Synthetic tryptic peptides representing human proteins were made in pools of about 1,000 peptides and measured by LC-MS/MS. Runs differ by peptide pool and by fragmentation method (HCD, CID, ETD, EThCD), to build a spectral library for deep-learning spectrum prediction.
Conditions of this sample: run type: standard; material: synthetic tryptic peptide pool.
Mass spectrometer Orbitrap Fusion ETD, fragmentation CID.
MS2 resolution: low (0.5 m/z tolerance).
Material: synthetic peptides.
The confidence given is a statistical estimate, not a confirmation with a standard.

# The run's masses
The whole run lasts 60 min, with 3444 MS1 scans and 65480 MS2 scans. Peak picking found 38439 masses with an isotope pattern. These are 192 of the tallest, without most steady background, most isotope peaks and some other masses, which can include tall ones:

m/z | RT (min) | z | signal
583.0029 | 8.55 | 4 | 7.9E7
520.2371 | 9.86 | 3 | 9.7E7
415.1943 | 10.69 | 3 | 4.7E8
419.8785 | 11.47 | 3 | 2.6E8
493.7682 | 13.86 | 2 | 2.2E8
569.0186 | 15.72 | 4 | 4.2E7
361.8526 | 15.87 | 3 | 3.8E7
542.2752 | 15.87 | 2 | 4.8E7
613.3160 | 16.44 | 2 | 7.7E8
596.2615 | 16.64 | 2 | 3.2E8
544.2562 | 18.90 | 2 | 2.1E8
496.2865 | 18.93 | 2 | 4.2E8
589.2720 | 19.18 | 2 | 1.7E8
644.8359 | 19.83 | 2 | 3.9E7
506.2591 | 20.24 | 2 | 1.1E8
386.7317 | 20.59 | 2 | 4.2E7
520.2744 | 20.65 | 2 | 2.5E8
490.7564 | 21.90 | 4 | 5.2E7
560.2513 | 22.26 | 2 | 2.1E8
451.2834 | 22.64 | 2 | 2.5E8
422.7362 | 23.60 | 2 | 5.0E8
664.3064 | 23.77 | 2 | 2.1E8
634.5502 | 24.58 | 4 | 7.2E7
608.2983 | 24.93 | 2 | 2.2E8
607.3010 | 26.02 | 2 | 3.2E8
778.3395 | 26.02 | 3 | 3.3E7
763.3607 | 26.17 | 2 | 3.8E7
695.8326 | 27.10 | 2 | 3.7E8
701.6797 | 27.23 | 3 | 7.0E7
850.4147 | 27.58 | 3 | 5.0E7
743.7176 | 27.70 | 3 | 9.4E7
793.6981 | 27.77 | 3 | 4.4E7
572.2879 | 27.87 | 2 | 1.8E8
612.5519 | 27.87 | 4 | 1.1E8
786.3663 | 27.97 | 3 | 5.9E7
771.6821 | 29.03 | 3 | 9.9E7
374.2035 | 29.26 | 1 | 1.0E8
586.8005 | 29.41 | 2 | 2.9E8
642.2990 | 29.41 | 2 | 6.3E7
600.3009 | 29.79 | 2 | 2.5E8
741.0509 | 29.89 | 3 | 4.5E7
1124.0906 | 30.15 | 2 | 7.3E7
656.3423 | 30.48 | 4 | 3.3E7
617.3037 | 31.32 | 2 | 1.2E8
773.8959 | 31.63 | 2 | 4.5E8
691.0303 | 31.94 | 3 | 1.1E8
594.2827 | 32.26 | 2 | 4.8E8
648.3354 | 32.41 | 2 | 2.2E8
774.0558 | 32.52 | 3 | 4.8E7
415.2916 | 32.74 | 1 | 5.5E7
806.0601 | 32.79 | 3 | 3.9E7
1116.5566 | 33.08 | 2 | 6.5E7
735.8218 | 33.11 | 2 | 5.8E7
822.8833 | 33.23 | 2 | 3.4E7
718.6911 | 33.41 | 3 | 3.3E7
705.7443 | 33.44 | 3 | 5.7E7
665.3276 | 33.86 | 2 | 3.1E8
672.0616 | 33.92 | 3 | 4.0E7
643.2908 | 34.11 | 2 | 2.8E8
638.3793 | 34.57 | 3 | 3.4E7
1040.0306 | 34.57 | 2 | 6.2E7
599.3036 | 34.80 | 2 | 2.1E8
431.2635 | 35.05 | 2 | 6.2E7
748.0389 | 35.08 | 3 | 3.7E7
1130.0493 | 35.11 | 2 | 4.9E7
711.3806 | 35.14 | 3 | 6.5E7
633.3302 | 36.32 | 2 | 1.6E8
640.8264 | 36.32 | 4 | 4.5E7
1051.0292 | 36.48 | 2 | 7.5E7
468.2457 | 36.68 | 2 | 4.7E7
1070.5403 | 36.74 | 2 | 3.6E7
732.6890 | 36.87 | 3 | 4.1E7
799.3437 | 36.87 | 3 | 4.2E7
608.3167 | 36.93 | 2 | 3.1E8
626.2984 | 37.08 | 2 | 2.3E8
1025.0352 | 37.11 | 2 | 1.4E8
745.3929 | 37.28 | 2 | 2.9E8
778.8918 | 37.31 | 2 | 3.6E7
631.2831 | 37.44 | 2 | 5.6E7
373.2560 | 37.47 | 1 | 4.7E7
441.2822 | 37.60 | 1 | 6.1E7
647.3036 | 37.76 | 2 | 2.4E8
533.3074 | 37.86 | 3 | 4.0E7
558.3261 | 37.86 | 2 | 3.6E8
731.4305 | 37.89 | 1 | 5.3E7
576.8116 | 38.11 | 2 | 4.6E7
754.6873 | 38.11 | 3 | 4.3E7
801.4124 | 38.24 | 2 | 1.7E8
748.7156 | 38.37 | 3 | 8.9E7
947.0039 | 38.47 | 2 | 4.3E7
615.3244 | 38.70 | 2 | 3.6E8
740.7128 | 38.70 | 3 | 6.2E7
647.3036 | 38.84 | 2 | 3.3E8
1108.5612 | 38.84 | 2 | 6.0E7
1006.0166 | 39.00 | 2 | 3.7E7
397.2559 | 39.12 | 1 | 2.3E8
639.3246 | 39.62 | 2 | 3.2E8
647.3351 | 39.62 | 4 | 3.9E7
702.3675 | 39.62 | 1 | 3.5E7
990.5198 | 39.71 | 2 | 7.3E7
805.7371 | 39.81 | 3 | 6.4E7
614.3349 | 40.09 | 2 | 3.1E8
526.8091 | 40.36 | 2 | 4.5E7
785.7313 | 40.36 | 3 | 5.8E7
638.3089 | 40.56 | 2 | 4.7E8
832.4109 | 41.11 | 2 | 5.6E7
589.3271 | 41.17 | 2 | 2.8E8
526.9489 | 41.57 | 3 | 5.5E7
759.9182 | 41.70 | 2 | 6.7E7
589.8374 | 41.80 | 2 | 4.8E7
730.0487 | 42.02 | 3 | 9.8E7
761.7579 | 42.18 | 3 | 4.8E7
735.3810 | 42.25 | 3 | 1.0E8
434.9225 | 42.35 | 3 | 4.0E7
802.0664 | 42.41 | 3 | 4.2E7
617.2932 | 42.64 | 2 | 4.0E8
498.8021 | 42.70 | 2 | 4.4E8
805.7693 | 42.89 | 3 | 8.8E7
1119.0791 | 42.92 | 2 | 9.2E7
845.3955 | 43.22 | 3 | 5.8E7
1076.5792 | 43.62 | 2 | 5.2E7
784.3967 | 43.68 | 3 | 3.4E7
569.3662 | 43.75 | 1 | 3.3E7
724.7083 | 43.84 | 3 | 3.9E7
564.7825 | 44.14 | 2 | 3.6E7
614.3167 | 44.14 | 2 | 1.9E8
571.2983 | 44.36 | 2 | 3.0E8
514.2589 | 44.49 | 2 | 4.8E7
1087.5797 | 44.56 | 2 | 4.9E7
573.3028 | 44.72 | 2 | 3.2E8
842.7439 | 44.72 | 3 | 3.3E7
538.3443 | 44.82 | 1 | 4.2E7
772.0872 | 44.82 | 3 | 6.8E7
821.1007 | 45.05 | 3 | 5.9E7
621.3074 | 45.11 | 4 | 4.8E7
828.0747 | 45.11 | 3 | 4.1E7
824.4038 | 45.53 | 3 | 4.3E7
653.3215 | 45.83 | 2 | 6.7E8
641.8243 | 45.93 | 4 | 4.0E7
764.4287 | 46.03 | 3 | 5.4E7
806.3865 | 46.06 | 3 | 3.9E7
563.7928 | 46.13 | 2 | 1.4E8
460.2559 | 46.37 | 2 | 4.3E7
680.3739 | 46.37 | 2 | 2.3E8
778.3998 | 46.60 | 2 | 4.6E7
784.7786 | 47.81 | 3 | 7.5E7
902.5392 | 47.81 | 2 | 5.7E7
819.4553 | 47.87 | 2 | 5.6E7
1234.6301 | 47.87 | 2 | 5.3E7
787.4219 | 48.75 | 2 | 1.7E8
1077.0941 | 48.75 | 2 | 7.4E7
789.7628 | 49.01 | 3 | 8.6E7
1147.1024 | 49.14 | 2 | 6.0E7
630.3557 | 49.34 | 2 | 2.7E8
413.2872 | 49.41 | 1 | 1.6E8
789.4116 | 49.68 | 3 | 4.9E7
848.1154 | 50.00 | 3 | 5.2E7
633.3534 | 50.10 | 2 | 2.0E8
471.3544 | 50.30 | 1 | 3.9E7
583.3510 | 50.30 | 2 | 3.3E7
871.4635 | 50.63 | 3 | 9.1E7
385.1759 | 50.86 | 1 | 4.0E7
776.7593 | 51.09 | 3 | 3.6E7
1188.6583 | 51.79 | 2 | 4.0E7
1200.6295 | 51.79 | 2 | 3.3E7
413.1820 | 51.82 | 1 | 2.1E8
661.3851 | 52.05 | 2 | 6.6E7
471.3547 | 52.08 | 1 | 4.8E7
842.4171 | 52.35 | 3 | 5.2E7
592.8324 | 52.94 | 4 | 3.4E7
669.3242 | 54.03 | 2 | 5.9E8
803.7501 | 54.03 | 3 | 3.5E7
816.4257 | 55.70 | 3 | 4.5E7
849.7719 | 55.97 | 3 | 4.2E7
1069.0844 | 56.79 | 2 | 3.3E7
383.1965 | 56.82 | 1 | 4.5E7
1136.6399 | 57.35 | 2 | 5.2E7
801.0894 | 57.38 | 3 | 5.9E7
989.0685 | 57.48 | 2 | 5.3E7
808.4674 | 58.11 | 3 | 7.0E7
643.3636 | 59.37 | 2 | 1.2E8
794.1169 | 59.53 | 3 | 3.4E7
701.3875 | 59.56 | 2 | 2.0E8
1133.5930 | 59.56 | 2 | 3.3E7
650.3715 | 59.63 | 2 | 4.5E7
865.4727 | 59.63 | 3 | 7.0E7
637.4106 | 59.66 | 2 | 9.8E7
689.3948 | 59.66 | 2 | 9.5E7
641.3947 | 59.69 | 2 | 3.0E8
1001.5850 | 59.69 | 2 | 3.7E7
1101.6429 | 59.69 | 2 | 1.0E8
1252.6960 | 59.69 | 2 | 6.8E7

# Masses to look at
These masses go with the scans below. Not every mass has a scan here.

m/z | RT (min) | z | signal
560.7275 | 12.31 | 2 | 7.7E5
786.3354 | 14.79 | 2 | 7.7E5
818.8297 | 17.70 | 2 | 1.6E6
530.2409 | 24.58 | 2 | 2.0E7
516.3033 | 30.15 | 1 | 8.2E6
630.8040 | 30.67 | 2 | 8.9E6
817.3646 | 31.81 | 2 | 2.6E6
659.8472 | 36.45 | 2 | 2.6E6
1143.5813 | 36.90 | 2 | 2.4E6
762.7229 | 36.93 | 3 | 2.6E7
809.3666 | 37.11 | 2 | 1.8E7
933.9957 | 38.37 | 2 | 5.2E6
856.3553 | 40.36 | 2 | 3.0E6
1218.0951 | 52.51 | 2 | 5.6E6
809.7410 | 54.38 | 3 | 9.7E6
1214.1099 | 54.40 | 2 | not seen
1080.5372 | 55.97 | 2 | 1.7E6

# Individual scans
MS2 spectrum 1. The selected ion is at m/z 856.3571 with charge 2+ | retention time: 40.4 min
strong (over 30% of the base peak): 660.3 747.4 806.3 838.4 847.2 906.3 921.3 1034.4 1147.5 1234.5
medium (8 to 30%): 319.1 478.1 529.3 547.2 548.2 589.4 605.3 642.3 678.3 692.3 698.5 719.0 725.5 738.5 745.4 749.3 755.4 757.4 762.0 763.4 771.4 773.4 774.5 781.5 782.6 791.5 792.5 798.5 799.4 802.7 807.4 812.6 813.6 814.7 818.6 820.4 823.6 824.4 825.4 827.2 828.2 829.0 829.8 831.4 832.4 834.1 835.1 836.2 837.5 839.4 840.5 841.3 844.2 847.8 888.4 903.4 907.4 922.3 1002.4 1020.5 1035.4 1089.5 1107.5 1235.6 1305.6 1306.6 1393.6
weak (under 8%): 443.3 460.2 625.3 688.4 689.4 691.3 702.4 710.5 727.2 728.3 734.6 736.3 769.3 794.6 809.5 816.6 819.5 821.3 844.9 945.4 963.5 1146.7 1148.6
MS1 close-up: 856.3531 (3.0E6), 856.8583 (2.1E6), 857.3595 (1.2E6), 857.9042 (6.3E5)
Fragment annotation: y2 = 319.1, y5 = 548.2, y6 = 605.3, y7 = 692.3, y8 = 749.3, y9 = 806.3, y10 = 921.3, y11 = 1034.4, y12 = 1147.5, y13 = 1234.5, y14 = 1305.6, y15²⁺ = 719.0, y16²⁺ = 747.4, b5 = 478.1, b7 = 678.3, b8 = 791.5, b9 = 906.3, b10 = 963.5, b11 = 1020.5, b12 = 1107.5, b16 = 1393.6, b5-H2O = 460.2, b6-H2O = 547.2, b7-H2O = 660.3, b8-H2O = 773.4, b9-H2O = 888.4, b10-H2O = 945.4, b11-H2O = 1002.4, b12-H2O = 1089.5, a8 = 763.4, parent-H2O²⁺ = 847.2, b8-H2O iso1 = 774.5, y9 iso1 = 807.4, b9 iso1 = 907.4, y10 iso1 = 922.3, y11 iso1 = 1035.4, y12 iso1 = 1148.6, y13 iso1 = 1235.6, y14 iso1 = 1306.6
Sequences that fit:
- SMGMASLLDGGSGGGDYH - 99%

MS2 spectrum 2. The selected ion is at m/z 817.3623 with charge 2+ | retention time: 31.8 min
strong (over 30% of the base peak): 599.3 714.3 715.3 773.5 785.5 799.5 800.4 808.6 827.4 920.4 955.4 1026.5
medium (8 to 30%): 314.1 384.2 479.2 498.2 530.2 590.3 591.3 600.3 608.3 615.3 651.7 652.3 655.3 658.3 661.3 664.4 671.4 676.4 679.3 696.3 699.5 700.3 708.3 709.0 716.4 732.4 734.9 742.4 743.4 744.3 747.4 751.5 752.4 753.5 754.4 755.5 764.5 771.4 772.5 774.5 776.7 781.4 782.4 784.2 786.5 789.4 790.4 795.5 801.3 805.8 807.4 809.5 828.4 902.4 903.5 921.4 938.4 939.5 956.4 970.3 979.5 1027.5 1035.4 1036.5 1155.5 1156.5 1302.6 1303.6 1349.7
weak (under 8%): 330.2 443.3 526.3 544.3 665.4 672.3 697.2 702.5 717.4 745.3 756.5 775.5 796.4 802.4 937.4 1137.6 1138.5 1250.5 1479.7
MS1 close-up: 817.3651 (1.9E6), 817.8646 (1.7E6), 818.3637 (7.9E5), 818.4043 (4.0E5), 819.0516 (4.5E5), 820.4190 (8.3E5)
Fragment annotation: y3 = 384.2, y4 = 498.2, y5 = 599.3, y6 = 714.3, y7 = 827.4, y8 = 955.4, y9 = 1026.5, y10 = 1155.5, y11 = 1302.6, y12²⁺ = 708.3, b4 = 479.2, b5 = 608.3, b6 = 679.3, b7 = 807.4, b8 = 920.4, b9 = 1035.4, b11 = 1250.5, b12 = 1349.7, y6-H2O = 696.3, y8-H2O = 937.4, y8-NH3 = 938.4, y10-H2O = 1137.6, y10-NH3 = 1138.5, b3-H2O = 314.1, b5-H2O = 590.3, b6-H2O = 661.3, b8-H2O = 902.4, parent-H2O²⁺ = 808.6, y5 iso1 = 600.3, y6 iso1 = 715.3, y7 iso1 = 828.4, b8 iso1 = 921.4, y8-NH3 iso1 = 939.5, y8 iso1 = 956.4, y9 iso1 = 1027.5, b9 iso1 = 1036.5, y10 iso1 = 1156.5, y11 iso1 = 1303.6
Sequences that fit:
- MSLM[Oxidation]EAQIDTNVEH - 98%

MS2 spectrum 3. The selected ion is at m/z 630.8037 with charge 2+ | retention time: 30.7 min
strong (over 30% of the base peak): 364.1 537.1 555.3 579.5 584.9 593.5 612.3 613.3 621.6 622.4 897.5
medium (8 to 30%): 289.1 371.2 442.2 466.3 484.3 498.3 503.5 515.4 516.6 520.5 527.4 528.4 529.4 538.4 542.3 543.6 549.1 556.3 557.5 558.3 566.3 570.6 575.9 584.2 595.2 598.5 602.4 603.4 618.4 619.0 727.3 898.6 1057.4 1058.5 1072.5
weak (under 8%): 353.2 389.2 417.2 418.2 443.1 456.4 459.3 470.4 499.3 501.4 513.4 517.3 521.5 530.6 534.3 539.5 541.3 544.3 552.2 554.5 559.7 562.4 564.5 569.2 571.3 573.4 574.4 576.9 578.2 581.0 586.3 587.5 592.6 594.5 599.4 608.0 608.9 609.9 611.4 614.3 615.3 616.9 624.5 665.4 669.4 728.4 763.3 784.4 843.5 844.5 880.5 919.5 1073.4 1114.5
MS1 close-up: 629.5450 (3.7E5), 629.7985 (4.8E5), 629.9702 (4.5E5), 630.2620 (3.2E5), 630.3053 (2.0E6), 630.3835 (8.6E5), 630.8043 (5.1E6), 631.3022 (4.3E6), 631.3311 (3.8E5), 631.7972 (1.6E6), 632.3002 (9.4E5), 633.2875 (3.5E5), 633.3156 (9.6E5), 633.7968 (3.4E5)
Fragment annotation: y4 = 364.1, y6 = 534.3, y8 = 763.3, y9 = 919.5, b4 = 498.3, b6 = 727.3, b7 = 784.4, b8 = 897.5, b9 = 1057.4, b10 = 1114.5, b11²⁺ = 593.5, y5-H2O = 459.3, b5-H2O = 595.2, b8-NH3 = 880.5, parent-H2O²⁺ = 621.6, b6 iso1 = 728.4, b8 iso1 = 898.6, b9 iso1 = 1058.5
Sequences that fit:
- LDLRDNGLC[Carbamidomethyl]GAG - 99%

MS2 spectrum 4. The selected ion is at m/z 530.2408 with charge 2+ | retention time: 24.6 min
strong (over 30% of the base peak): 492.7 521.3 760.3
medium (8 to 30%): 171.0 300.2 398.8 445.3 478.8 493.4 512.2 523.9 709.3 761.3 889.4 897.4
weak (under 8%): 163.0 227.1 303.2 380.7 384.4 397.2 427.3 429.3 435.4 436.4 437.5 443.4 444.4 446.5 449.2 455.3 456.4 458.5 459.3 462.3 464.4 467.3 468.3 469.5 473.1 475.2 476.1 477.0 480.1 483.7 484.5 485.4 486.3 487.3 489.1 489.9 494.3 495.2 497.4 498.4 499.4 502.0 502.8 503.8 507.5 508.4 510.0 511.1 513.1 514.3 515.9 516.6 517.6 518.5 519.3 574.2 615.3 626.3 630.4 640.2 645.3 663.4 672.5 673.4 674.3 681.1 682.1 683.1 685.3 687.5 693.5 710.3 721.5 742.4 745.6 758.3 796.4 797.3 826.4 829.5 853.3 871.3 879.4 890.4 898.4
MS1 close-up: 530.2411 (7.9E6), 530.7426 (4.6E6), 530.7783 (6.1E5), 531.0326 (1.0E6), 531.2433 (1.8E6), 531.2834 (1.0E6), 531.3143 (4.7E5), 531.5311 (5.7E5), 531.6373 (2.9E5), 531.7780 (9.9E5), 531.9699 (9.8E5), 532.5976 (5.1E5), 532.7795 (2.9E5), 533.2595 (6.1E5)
Fragment annotation: y2 = 163.0, y7 = 760.3, y8 = 889.4, y8²⁺ = 445.3, b2 = 171.0, b3 = 300.2, b8 = 897.4, y7-H2O = 742.4, y8-H2O = 871.3, b8-H2O = 879.4, b9²⁺ or y9-H2O²⁺ = 492.7, parent-H2O²⁺ = 521.3, y7 iso1 = 761.3, y8 iso1 = 890.4, b8 iso1 = 898.4
Sequences that fit:
- GLEPEHSFSG - 99%

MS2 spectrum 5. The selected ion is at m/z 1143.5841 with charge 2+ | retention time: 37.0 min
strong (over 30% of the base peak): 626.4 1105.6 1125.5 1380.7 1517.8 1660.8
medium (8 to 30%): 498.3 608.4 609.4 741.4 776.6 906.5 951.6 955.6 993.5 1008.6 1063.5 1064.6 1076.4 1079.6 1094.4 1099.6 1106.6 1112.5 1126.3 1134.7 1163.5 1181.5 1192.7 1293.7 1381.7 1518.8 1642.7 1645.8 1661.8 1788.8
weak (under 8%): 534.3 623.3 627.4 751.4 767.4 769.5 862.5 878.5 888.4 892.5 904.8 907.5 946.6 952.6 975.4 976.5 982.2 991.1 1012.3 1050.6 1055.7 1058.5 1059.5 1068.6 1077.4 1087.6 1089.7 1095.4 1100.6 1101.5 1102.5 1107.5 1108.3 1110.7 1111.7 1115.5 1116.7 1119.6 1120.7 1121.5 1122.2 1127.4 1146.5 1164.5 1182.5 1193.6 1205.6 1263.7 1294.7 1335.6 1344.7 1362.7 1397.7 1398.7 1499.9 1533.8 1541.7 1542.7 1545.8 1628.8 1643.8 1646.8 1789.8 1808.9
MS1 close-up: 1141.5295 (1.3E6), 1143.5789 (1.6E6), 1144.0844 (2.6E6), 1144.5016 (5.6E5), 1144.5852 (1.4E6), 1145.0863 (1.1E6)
Fragment annotation: y4 = 498.3, y5 = 626.4, y6 = 741.4, y8 = 951.6, y9 = 1008.6, y10 = 1105.6, y11 = 1192.7, y12 = 1293.7, y13 = 1380.7, y14 = 1517.8, y15 = 1645.8, y16 = 1808.9, y17²⁺ = 955.6, b8 = 906.5, b9 = 993.5, b10 = 1094.4, b11 = 1181.5, b13 = 1335.6, b15 = 1545.8, b16 = 1660.8, b17 = 1788.8, y5-H2O = 608.4, y5-NH3 = 609.4, y10-H2O = 1087.6, y13-H2O = 1362.7, y14-H2O = 1499.9, y15-NH3 = 1628.8, b6-H2O = 623.3, b7-H2O = 751.4, b8-H2O = 888.4, b9-H2O = 975.4, b9-NH3 = 976.5, b10-H2O = 1076.4, b11-H2O = 1163.5, b16-H2O = 1642.7, a8 = 878.5, parent-H2O²⁺ = 1134.7, y5 iso1 = 627.4, b8 iso1 = 907.5, y8 iso1 = 952.6, b10 iso1 = 1095.4, y10 iso1 = 1106.6, b11 iso1 = 1182.5, y11 iso1 = 1193.6, y12 iso1 = 1294.7, y13 iso1 = 1381.7, y14 iso1 = 1518.8, y15 iso1 = 1646.8, b16 iso1 = 1661.8, b17 iso1 = 1789.8
Sequences that fit:
- ASFATYQHSTSPGPLDQPLLR - 99%

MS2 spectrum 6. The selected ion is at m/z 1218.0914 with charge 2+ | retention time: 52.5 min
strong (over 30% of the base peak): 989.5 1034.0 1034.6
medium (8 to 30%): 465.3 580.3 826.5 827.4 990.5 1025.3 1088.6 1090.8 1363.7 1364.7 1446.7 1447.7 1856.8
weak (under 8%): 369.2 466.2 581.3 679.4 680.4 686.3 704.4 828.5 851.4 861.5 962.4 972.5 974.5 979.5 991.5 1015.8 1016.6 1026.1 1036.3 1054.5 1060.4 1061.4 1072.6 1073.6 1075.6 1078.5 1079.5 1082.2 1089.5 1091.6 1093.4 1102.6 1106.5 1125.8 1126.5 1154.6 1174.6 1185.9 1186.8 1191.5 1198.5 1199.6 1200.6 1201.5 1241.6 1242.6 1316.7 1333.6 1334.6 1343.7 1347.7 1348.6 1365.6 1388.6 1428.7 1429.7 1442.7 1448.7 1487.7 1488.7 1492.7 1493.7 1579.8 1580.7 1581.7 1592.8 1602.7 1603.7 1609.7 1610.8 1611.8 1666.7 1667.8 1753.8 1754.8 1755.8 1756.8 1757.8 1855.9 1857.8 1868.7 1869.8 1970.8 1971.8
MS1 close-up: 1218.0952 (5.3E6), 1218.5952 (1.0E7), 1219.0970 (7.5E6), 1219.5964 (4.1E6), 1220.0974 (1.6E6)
Fragment annotation: y4 = 465.3, y5 = 580.3, y6 = 679.4, y7 = 826.5, y8 = 989.5, y9 = 1088.6, y11 = 1363.7, y12 = 1492.7, y13 = 1579.8, y14 = 1666.7, y15 = 1753.8, y18²⁺ = 1034.0, y19²⁺ = 1090.8, b11 = 1072.6, b13 = 1347.7, b14 = 1446.7, b15 = 1609.7, b16 = 1756.8, b17 = 1855.9, y10-NH3 = 1199.6, b11-H2O = 1054.5, b14-H2O = 1428.7, b15-NH3 = 1592.8, y5 iso1 = 581.3, y6 iso1 = 680.4, y7 iso1 = 827.4, y8 iso1 = 990.5, b11 iso1 = 1073.6, y9 iso1 = 1089.5, b13 iso1 = 1348.6, y11 iso1 = 1364.7, b14 iso1 = 1447.7, y12 iso1 = 1493.7, y13 iso1 = 1580.7, b15 iso1 = 1610.8, y14 iso1 = 1667.8, y15 iso1 = 1754.8, b16 iso1 = 1757.8, b17 iso1 = 1856.8
Sequences that fit:
- ALAIPTDSSSEFQVYFVDFGNK - 99%

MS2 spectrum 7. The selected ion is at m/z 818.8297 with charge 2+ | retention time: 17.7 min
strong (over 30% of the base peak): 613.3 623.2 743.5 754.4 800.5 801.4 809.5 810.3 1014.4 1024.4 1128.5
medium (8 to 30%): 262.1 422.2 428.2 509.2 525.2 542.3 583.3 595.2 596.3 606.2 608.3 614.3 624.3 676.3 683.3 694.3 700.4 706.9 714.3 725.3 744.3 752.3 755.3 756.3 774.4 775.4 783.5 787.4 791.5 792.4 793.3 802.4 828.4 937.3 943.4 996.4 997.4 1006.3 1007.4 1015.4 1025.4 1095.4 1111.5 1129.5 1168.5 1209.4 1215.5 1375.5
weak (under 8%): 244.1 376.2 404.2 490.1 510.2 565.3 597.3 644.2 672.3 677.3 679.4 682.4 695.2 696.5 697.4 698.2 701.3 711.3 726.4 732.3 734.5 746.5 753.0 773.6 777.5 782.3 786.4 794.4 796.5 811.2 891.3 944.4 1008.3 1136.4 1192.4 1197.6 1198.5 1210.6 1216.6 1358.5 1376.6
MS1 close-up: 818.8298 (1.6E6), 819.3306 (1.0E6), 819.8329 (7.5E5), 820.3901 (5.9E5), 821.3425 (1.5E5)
Fragment annotation: y2 = 262.1, y3 = 422.2, y4 = 509.2, y5 = 623.2, y6 = 694.3, y8 = 937.3, y9 = 1024.4, y10 = 1095.4, y11 = 1209.4, b4 = 428.2, b5 = 542.3, b6 = 613.3, b7 = 700.4, b8 = 828.4, b9 = 943.4, b10 = 1014.4, b11 = 1128.5, b12 = 1215.5, b13 = 1375.5, y2-H2O = 244.1, y3-H2O = 404.2, y5-NH3 = 606.2, y9-NH3 = 1007.4, y11-NH3 = 1192.4, b5-NH3 = 525.2, b6-H2O = 595.2, b6-NH3 = 596.3, b7-H2O = 682.4, b7-NH3 = 683.3, b10-H2O = 996.4, b10-NH3 = 997.4, b11-NH3 = 1111.5, b12-H2O = 1197.6, b12-NH3 = 1198.5, b13-NH3 = 1358.5, a7 = 672.3, y4 iso1 = 510.2, b6-NH3 iso1 = 597.3, b6 iso1 = 614.3, y5 iso1 = 624.3, y6 iso1 = 695.2, b7 iso1 = 701.3, b9 iso1 = 944.4, y9-NH3 iso1 = 1008.3, b10 iso1 = 1015.4, y9 iso1 = 1025.4, b11 iso1 = 1129.5, y11 iso1 = 1210.6, b12 iso1 = 1216.6, b13 iso1 = 1376.6
Sequences that fit:
- EGLQNASQDANSC[Carbamidomethyl]QD - 99%

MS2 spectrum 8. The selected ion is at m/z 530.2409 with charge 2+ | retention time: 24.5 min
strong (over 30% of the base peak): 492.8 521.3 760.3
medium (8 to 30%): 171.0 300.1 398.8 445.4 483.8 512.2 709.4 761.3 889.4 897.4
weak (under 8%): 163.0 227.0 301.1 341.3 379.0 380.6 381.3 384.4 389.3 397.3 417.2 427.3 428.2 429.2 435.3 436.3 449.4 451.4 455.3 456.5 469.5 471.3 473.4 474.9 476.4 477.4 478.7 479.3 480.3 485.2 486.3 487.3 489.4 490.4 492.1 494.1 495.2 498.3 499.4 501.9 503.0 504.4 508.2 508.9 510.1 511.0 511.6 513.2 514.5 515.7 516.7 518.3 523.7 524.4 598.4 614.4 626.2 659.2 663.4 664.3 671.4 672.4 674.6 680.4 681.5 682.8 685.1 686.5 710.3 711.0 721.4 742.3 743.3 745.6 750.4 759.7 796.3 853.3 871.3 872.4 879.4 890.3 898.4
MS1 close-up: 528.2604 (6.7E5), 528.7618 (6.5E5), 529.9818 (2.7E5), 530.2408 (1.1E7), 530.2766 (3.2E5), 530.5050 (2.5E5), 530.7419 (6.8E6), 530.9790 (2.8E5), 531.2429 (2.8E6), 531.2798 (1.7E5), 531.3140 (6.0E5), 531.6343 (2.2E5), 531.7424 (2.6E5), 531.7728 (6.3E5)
Same precursor as scan 4 and at about the same time. Shared peaks include that scan's b2, b3, b8, y2, y7, y8 and y8²⁺.
Fragment annotation: y2 = 163.0, y7 = 760.3, y7²⁺ = 380.6, y8 = 889.4, y8²⁺ = 445.4, y9²⁺ = 501.9, b2 = 171.0, b3 = 300.1, b8 = 897.4, y7-H2O = 742.3, y8-H2O = 871.3, b5-H2O = 508.2, b9-H2O²⁺ = 483.8, a5 = 498.3, b9²⁺ or y9-H2O²⁺ = 492.8, parent-H2O²⁺ = 521.3, y7-H2O iso1 = 743.3, y7 iso1 = 761.3, y8-H2O iso1 = 872.4, y8 iso1 = 890.3, b8 iso1 = 898.4
Sequences that fit:
- GLEPEHSFSG - 99%

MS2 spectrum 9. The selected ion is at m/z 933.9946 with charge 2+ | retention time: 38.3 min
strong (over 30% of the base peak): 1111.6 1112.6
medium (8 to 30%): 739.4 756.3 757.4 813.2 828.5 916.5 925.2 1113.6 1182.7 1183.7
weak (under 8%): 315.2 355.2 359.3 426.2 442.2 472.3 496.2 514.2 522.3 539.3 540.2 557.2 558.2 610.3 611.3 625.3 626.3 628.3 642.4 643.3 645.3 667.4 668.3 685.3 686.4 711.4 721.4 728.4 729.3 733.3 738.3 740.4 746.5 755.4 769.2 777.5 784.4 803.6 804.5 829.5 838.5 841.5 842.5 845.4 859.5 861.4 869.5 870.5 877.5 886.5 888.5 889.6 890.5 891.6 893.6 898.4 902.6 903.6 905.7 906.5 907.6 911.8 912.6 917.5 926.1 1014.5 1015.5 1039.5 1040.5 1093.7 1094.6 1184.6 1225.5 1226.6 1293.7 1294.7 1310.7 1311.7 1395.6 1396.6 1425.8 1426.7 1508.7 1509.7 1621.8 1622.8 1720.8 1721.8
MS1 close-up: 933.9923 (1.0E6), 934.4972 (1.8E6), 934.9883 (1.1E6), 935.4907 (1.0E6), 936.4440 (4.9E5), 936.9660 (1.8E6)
Fragment annotation: y3 = 359.3, y4 = 472.3, y6 = 642.4, y8 = 828.5, y10 = 1014.5, y11 = 1111.6, y12 = 1182.7, y13 = 1310.7, y14 = 1425.8, y16²⁺ = 813.2, b4 = 442.2, b5 = 557.2, b6 = 685.3, b7 = 756.3, b10 = 1039.5, b12 = 1225.5, b14 = 1395.6, b15 = 1508.7, b16 = 1621.8, y11-H2O = 1093.7, y13-NH3 = 1293.7, b5-H2O = 539.3, b6-H2O = 667.4, b6-NH3 = 668.3, b7-H2O = 738.3, b7-NH3 = 739.4, a7 = 728.4, parent-H2O²⁺ = 925.2, b5 iso1 = 558.2, b6 iso1 = 686.4, b7-NH3 iso1 = 740.4, b7 iso1 = 757.4, y8 iso1 = 829.5, y10 iso1 = 1015.5, b10 iso1 = 1040.5, y11 iso1 = 1112.6, y12 iso1 = 1183.7, b12 iso1 = 1226.6, y13-NH3 iso1 = 1294.7, b14 iso1 = 1396.6, y14 iso1 = 1426.7, b15 iso1 = 1509.7
Sequences that fit:
- LEAQDQAPGEGEGLLIVK - 99%

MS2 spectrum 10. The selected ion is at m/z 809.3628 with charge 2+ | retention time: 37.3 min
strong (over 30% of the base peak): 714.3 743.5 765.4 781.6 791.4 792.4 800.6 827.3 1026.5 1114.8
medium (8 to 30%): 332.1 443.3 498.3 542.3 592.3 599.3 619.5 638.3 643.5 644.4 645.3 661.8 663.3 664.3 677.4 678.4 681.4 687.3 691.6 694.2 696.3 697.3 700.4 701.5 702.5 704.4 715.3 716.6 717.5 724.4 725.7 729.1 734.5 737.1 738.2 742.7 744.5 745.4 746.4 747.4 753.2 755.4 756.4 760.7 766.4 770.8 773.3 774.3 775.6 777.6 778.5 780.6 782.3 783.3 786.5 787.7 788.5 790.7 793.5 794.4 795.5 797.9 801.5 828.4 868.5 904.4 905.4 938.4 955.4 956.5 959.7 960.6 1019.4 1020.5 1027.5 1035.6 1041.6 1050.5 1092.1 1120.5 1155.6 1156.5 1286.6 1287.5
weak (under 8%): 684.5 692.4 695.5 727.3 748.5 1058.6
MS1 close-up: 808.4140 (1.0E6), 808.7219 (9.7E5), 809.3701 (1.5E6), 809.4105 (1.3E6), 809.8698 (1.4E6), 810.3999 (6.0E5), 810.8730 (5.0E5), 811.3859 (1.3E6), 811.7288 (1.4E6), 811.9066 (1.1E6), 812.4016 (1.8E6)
Against scan 2, this peptide measures about 16.00 Da lighter. Recurring here: that scan's y4, y5, y6, y7, y8, y9 and y10. Moved by the same mass: scan 2's b5 to 592.3, b6 to 663.3, b7 to 791.4, b8 to 904.4, b9 to 1019.4.
Fragment annotation: y4 = 498.3, y5 = 599.3, y6 = 714.3, y7 = 827.3, y8 = 955.4, y9 = 1026.5, y10 = 1155.6, y11 = 1286.6, b3 = 332.1, b5 = 592.3, b6 = 663.3, b7 = 791.4, b8 = 904.4, b9 = 1019.4, b10 = 1120.5, y6-H2O = 696.3, y8-NH3 = 938.4, b6-H2O = 645.3, b7-H2O = 773.3, parent-H2O²⁺ = 800.6, b6 iso1 = 664.3, y6 iso1 = 715.3, y7 iso1 = 828.4, b8 iso1 = 905.4, y8 iso1 = 956.5, y9 iso1 = 1027.5, y10 iso1 = 1156.5, y11 iso1 = 1287.5
Sequences that fit:
- MSLMEAQIDTNVEH - 99%

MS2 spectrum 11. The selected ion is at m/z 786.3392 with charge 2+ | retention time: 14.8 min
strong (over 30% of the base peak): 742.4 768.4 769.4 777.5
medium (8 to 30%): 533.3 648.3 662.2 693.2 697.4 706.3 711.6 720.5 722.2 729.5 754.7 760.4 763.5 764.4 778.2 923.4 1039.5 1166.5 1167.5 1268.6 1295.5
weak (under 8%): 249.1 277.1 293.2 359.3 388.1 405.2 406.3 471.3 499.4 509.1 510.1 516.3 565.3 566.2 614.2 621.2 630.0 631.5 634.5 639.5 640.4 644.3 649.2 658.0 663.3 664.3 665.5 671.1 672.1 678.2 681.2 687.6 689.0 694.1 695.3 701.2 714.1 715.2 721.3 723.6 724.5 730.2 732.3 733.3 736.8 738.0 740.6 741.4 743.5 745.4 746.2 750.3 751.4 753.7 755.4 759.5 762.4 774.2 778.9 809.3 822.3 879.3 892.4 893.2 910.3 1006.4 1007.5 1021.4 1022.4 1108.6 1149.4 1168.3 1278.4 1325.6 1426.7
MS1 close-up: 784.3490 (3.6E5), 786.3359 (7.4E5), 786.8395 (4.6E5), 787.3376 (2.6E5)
Fragment annotation: y4 = 405.2, y5 = 533.3, y7 = 763.5, y9 = 1006.4, y10 = 1166.5, y11 = 1295.5, y11²⁺ = 648.3, b2 = 277.1, b4 = 566.2, b6 = 809.3, b7 = 910.3, b8 = 1039.5, b9 = 1167.5, b10 = 1268.6, b11 = 1325.6, b12²⁺ = 720.5, y5-NH3 = 516.3, y6-H2O = 644.3, y7-H2O = 745.4, b8-H2O = 1021.4, b8-NH3 = 1022.4, a2 = 249.1, b5-H2O or y6 = 662.2, parent-H2O²⁺ = 777.5, y7 iso1 = 764.4, b9 iso1 = 1168.3
Sequences that fit:
- LYEC[Carbamidomethyl]NETEKTGNN - 99%

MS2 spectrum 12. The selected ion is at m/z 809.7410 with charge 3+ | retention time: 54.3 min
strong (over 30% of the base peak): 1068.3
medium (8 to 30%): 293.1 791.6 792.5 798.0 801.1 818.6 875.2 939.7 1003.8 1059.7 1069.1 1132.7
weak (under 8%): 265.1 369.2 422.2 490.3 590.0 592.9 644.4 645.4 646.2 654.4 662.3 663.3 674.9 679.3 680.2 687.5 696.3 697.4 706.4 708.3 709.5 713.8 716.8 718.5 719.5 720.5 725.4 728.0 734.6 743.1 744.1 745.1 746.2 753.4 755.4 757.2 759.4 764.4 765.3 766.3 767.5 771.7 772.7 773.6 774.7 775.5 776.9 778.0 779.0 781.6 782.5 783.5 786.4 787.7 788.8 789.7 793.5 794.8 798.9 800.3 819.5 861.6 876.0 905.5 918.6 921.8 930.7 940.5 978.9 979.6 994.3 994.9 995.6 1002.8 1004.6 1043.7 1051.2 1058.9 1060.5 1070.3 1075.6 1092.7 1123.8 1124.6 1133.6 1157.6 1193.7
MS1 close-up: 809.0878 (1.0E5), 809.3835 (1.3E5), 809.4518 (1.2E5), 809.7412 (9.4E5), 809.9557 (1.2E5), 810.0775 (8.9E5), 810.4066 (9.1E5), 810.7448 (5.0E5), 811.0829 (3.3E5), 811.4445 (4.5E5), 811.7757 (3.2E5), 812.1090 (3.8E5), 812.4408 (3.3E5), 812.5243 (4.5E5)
Fragment annotation: y8 = 979.6, y14²⁺ = 818.6, y15²⁺ = 875.2, y17²⁺ = 1003.8, y18²⁺ = 1068.3, b2 = 293.1, b3 = 422.2, b5 = 679.3, b6 = 792.5, a2 = 265.1, y16²⁺ or b15-H2O²⁺ = 939.7, b5 iso1 = 680.2, b6 iso1 = 793.5
Sequences that fit:
- YEEQEISLEIVDNFWGKVTK - 99%

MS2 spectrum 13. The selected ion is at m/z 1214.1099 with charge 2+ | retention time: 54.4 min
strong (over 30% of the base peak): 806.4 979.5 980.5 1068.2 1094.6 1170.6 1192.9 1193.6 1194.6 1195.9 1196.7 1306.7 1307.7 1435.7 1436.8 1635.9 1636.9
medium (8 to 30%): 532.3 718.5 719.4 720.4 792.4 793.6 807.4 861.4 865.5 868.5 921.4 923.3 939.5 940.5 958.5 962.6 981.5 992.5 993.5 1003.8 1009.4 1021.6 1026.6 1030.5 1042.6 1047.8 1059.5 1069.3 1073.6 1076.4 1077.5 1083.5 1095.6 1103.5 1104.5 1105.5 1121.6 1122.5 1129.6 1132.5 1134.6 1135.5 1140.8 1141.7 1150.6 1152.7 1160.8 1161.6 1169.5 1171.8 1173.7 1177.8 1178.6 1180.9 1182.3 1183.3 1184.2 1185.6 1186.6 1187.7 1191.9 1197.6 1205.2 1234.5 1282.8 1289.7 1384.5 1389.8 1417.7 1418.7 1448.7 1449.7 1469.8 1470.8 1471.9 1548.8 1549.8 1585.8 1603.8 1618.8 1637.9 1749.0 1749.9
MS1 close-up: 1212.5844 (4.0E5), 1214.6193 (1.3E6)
Same neutral mass as scan 12, in a different charge state and at about the same time. The peaks in common include that scan's b6, y8, y17²⁺ and y18²⁺.
Fragment annotation: y5 = 532.3, y6 = 718.5, y7 = 865.5, y8 = 979.5, y9 = 1094.6, y10 = 1193.6, y11 = 1306.7, y12 = 1435.7, y13 = 1548.8, y14 = 1635.9, y15 = 1749.0, y16²⁺ = 939.5, y17²⁺ = 1003.8, y18²⁺ = 1068.2, b6 = 792.4, b8 = 992.5, b9 = 1121.6, b10 = 1234.5, b12 = 1448.7, y11-NH3 = 1289.7, y12-H2O = 1417.7, b7-H2O = 861.4, b9-H2O = 1103.5, parent-H2O²⁺ = 1205.2, y8 iso1 = 980.5, y9 iso1 = 1095.6, b9 iso1 = 1122.5, y10 iso1 = 1194.6, y11 iso1 = 1307.7, y12 iso1 = 1436.8, b12 iso1 = 1449.7, y14 iso1 = 1636.9, y15 iso1 = 1749.9
Sequences that fit:
- YEEQEISLEIVDNFWGKVTK - 99%

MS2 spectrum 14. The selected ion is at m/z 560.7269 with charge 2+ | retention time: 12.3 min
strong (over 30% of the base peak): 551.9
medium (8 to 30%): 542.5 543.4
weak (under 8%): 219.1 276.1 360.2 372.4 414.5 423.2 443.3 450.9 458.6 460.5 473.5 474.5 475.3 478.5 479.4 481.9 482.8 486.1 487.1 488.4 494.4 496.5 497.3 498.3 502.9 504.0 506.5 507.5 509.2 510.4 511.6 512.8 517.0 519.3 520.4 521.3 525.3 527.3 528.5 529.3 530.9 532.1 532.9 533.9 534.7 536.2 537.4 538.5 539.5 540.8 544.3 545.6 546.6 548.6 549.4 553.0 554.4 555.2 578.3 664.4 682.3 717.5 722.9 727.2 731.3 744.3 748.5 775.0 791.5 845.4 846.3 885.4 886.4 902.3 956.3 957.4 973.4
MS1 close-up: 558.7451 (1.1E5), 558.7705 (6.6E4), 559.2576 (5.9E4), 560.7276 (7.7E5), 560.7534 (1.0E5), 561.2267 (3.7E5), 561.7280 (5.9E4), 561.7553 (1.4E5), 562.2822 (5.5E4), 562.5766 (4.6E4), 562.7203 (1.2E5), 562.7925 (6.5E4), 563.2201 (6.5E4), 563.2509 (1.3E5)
Fragment annotation: y7 = 744.3, y8 = 845.4, y8²⁺ = 423.2, y7-NH3 = 727.2, b3-NH3 = 360.2, b8-NH3 = 885.4, b9-NH3 = 956.3, parent-H2O²⁺ = 551.9, y8 iso1 = 846.3, b8-NH3 iso1 = 886.4, b9-NH3 iso1 = 957.4
Sequences that fit:
- QFTGC[Carbamidomethyl]HGNAE - 99%

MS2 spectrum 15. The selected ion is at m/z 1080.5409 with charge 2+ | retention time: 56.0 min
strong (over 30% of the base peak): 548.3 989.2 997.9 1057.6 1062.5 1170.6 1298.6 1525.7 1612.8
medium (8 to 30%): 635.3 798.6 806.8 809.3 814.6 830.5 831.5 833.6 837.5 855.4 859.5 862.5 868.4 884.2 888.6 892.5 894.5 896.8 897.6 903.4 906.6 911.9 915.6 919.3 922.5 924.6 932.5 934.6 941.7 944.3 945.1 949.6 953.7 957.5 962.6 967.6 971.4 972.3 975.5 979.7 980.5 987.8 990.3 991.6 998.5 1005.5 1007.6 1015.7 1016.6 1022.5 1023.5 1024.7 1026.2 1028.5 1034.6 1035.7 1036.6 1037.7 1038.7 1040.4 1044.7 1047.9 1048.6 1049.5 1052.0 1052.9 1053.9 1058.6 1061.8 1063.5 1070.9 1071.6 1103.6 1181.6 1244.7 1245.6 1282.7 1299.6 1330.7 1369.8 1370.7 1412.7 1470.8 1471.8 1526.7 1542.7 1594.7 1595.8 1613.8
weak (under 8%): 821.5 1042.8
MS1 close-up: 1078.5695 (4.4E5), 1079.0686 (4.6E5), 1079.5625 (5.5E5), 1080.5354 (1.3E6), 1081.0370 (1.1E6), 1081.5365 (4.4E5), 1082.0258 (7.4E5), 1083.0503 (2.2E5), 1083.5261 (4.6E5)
Fragment annotation: y5 = 548.3, y6 = 635.3, y8 = 862.5, y10 = 1103.6, y12 = 1330.7, y17²⁺ = 906.6, b8 = 830.5, b9 = 944.3, b10 = 1057.6, b11 = 1170.6, b12 = 1298.6, b13 = 1412.7, b14 = 1525.7, b15 = 1612.8, b19²⁺ = 997.9, b10-NH3 = 1040.4, b15-H2O = 1594.7, parent-H2O²⁺ = 1071.6, b10 iso1 = 1058.6, b12 iso1 = 1299.6, b14 iso1 = 1526.7, b15-H2O iso1 = 1595.8, b15 iso1 = 1613.8
Sequences that fit:
- ANYSHAADNILQNLSPLTAF - 99%

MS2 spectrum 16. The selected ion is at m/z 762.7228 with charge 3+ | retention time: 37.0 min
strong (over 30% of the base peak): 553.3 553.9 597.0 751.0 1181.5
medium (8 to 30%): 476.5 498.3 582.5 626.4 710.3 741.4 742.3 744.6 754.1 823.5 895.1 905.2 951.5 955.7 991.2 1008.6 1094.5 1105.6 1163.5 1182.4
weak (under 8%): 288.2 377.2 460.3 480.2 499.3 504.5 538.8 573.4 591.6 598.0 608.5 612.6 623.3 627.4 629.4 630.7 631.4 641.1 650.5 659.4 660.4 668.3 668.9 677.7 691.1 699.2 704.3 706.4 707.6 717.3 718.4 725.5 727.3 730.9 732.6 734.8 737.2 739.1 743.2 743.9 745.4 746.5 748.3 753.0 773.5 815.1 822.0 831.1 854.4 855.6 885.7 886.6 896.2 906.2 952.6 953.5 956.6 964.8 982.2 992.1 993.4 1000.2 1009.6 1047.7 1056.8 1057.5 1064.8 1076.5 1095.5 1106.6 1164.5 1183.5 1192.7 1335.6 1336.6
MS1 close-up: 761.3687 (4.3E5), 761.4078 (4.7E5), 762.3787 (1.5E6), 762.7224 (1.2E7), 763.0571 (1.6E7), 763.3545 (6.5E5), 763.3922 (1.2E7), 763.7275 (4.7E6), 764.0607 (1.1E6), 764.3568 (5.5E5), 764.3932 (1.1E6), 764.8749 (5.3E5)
Same neutral mass as scan 5, at another charge and at about the same time. Recurring here: scan 5's y4, y5, y6, y8, y9, y10, y11 and y17²⁺.
Fragment annotation: y4 = 498.3, y5 = 626.4, y6 = 741.4, y7 = 854.4, y8 = 951.5, y8²⁺ = 476.5, y9 = 1008.6, y10 = 1105.6, y10²⁺ = 553.3, y11 = 1192.7, y11²⁺ = 597.0, y13²⁺ = 691.1, y15²⁺ = 823.5, y16²⁺ = 905.2, y17²⁺ = 955.7, y19³⁺ = 710.3, b4 = 377.2, b9 = 993.4, b10 = 1094.5, b11 = 1181.5, b13 = 1335.6, b13²⁺ = 668.3, b17²⁺ = 895.1, b6-H2O = 623.3, b10-H2O = 1076.5, b11-H2O = 1163.5, b11-H2O²⁺ = 582.5, y18²⁺ or b19-H2O²⁺ = 991.2, y4 iso1 = 499.3, y5 iso1 = 627.4, y7 iso1 = 855.6, y8 iso1 = 952.6, y9 iso1 = 1009.6, b10 iso1 = 1095.5, y10 iso1 = 1106.6, b11 iso1 = 1182.4, b13 iso1 = 1336.6
Sequences that fit:
- ASFATYQHSTSPGPLDQPLLR - 99%

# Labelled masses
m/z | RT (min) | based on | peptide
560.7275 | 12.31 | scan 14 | QFTGC[Carbamidomethyl]HGNAE
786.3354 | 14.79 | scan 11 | LYEC[Carbamidomethyl]NETEKTGNN
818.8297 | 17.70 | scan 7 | EGLQNASQDANSC[Carbamidomethyl]QD
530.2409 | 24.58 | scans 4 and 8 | GLEPEHSFSG
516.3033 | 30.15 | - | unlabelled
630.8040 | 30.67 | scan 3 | LDLRDNGLC[Carbamidomethyl]GAG
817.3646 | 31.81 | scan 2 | MSLM[Oxidation]EAQIDTNVEH
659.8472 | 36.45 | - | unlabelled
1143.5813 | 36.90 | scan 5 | ASFATYQHSTSPGPLDQPLLR
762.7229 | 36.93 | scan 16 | ASFATYQHSTSPGPLDQPLLR
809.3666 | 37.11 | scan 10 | MSLMEAQIDTNVEH
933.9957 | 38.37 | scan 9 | LEAQDQAPGEGEGLLIVK
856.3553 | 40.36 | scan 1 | SMGMASLLDGGSGGGDYH
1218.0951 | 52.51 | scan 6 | ALAIPTDSSSEFQVYFVDFGNK
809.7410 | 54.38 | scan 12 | YEEQEISLEIVDNFWGKVTK
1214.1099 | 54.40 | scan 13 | YEEQEISLEIVDNFWGKVTK
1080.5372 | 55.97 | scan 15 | ANYSHAADNILQNLSPLTAF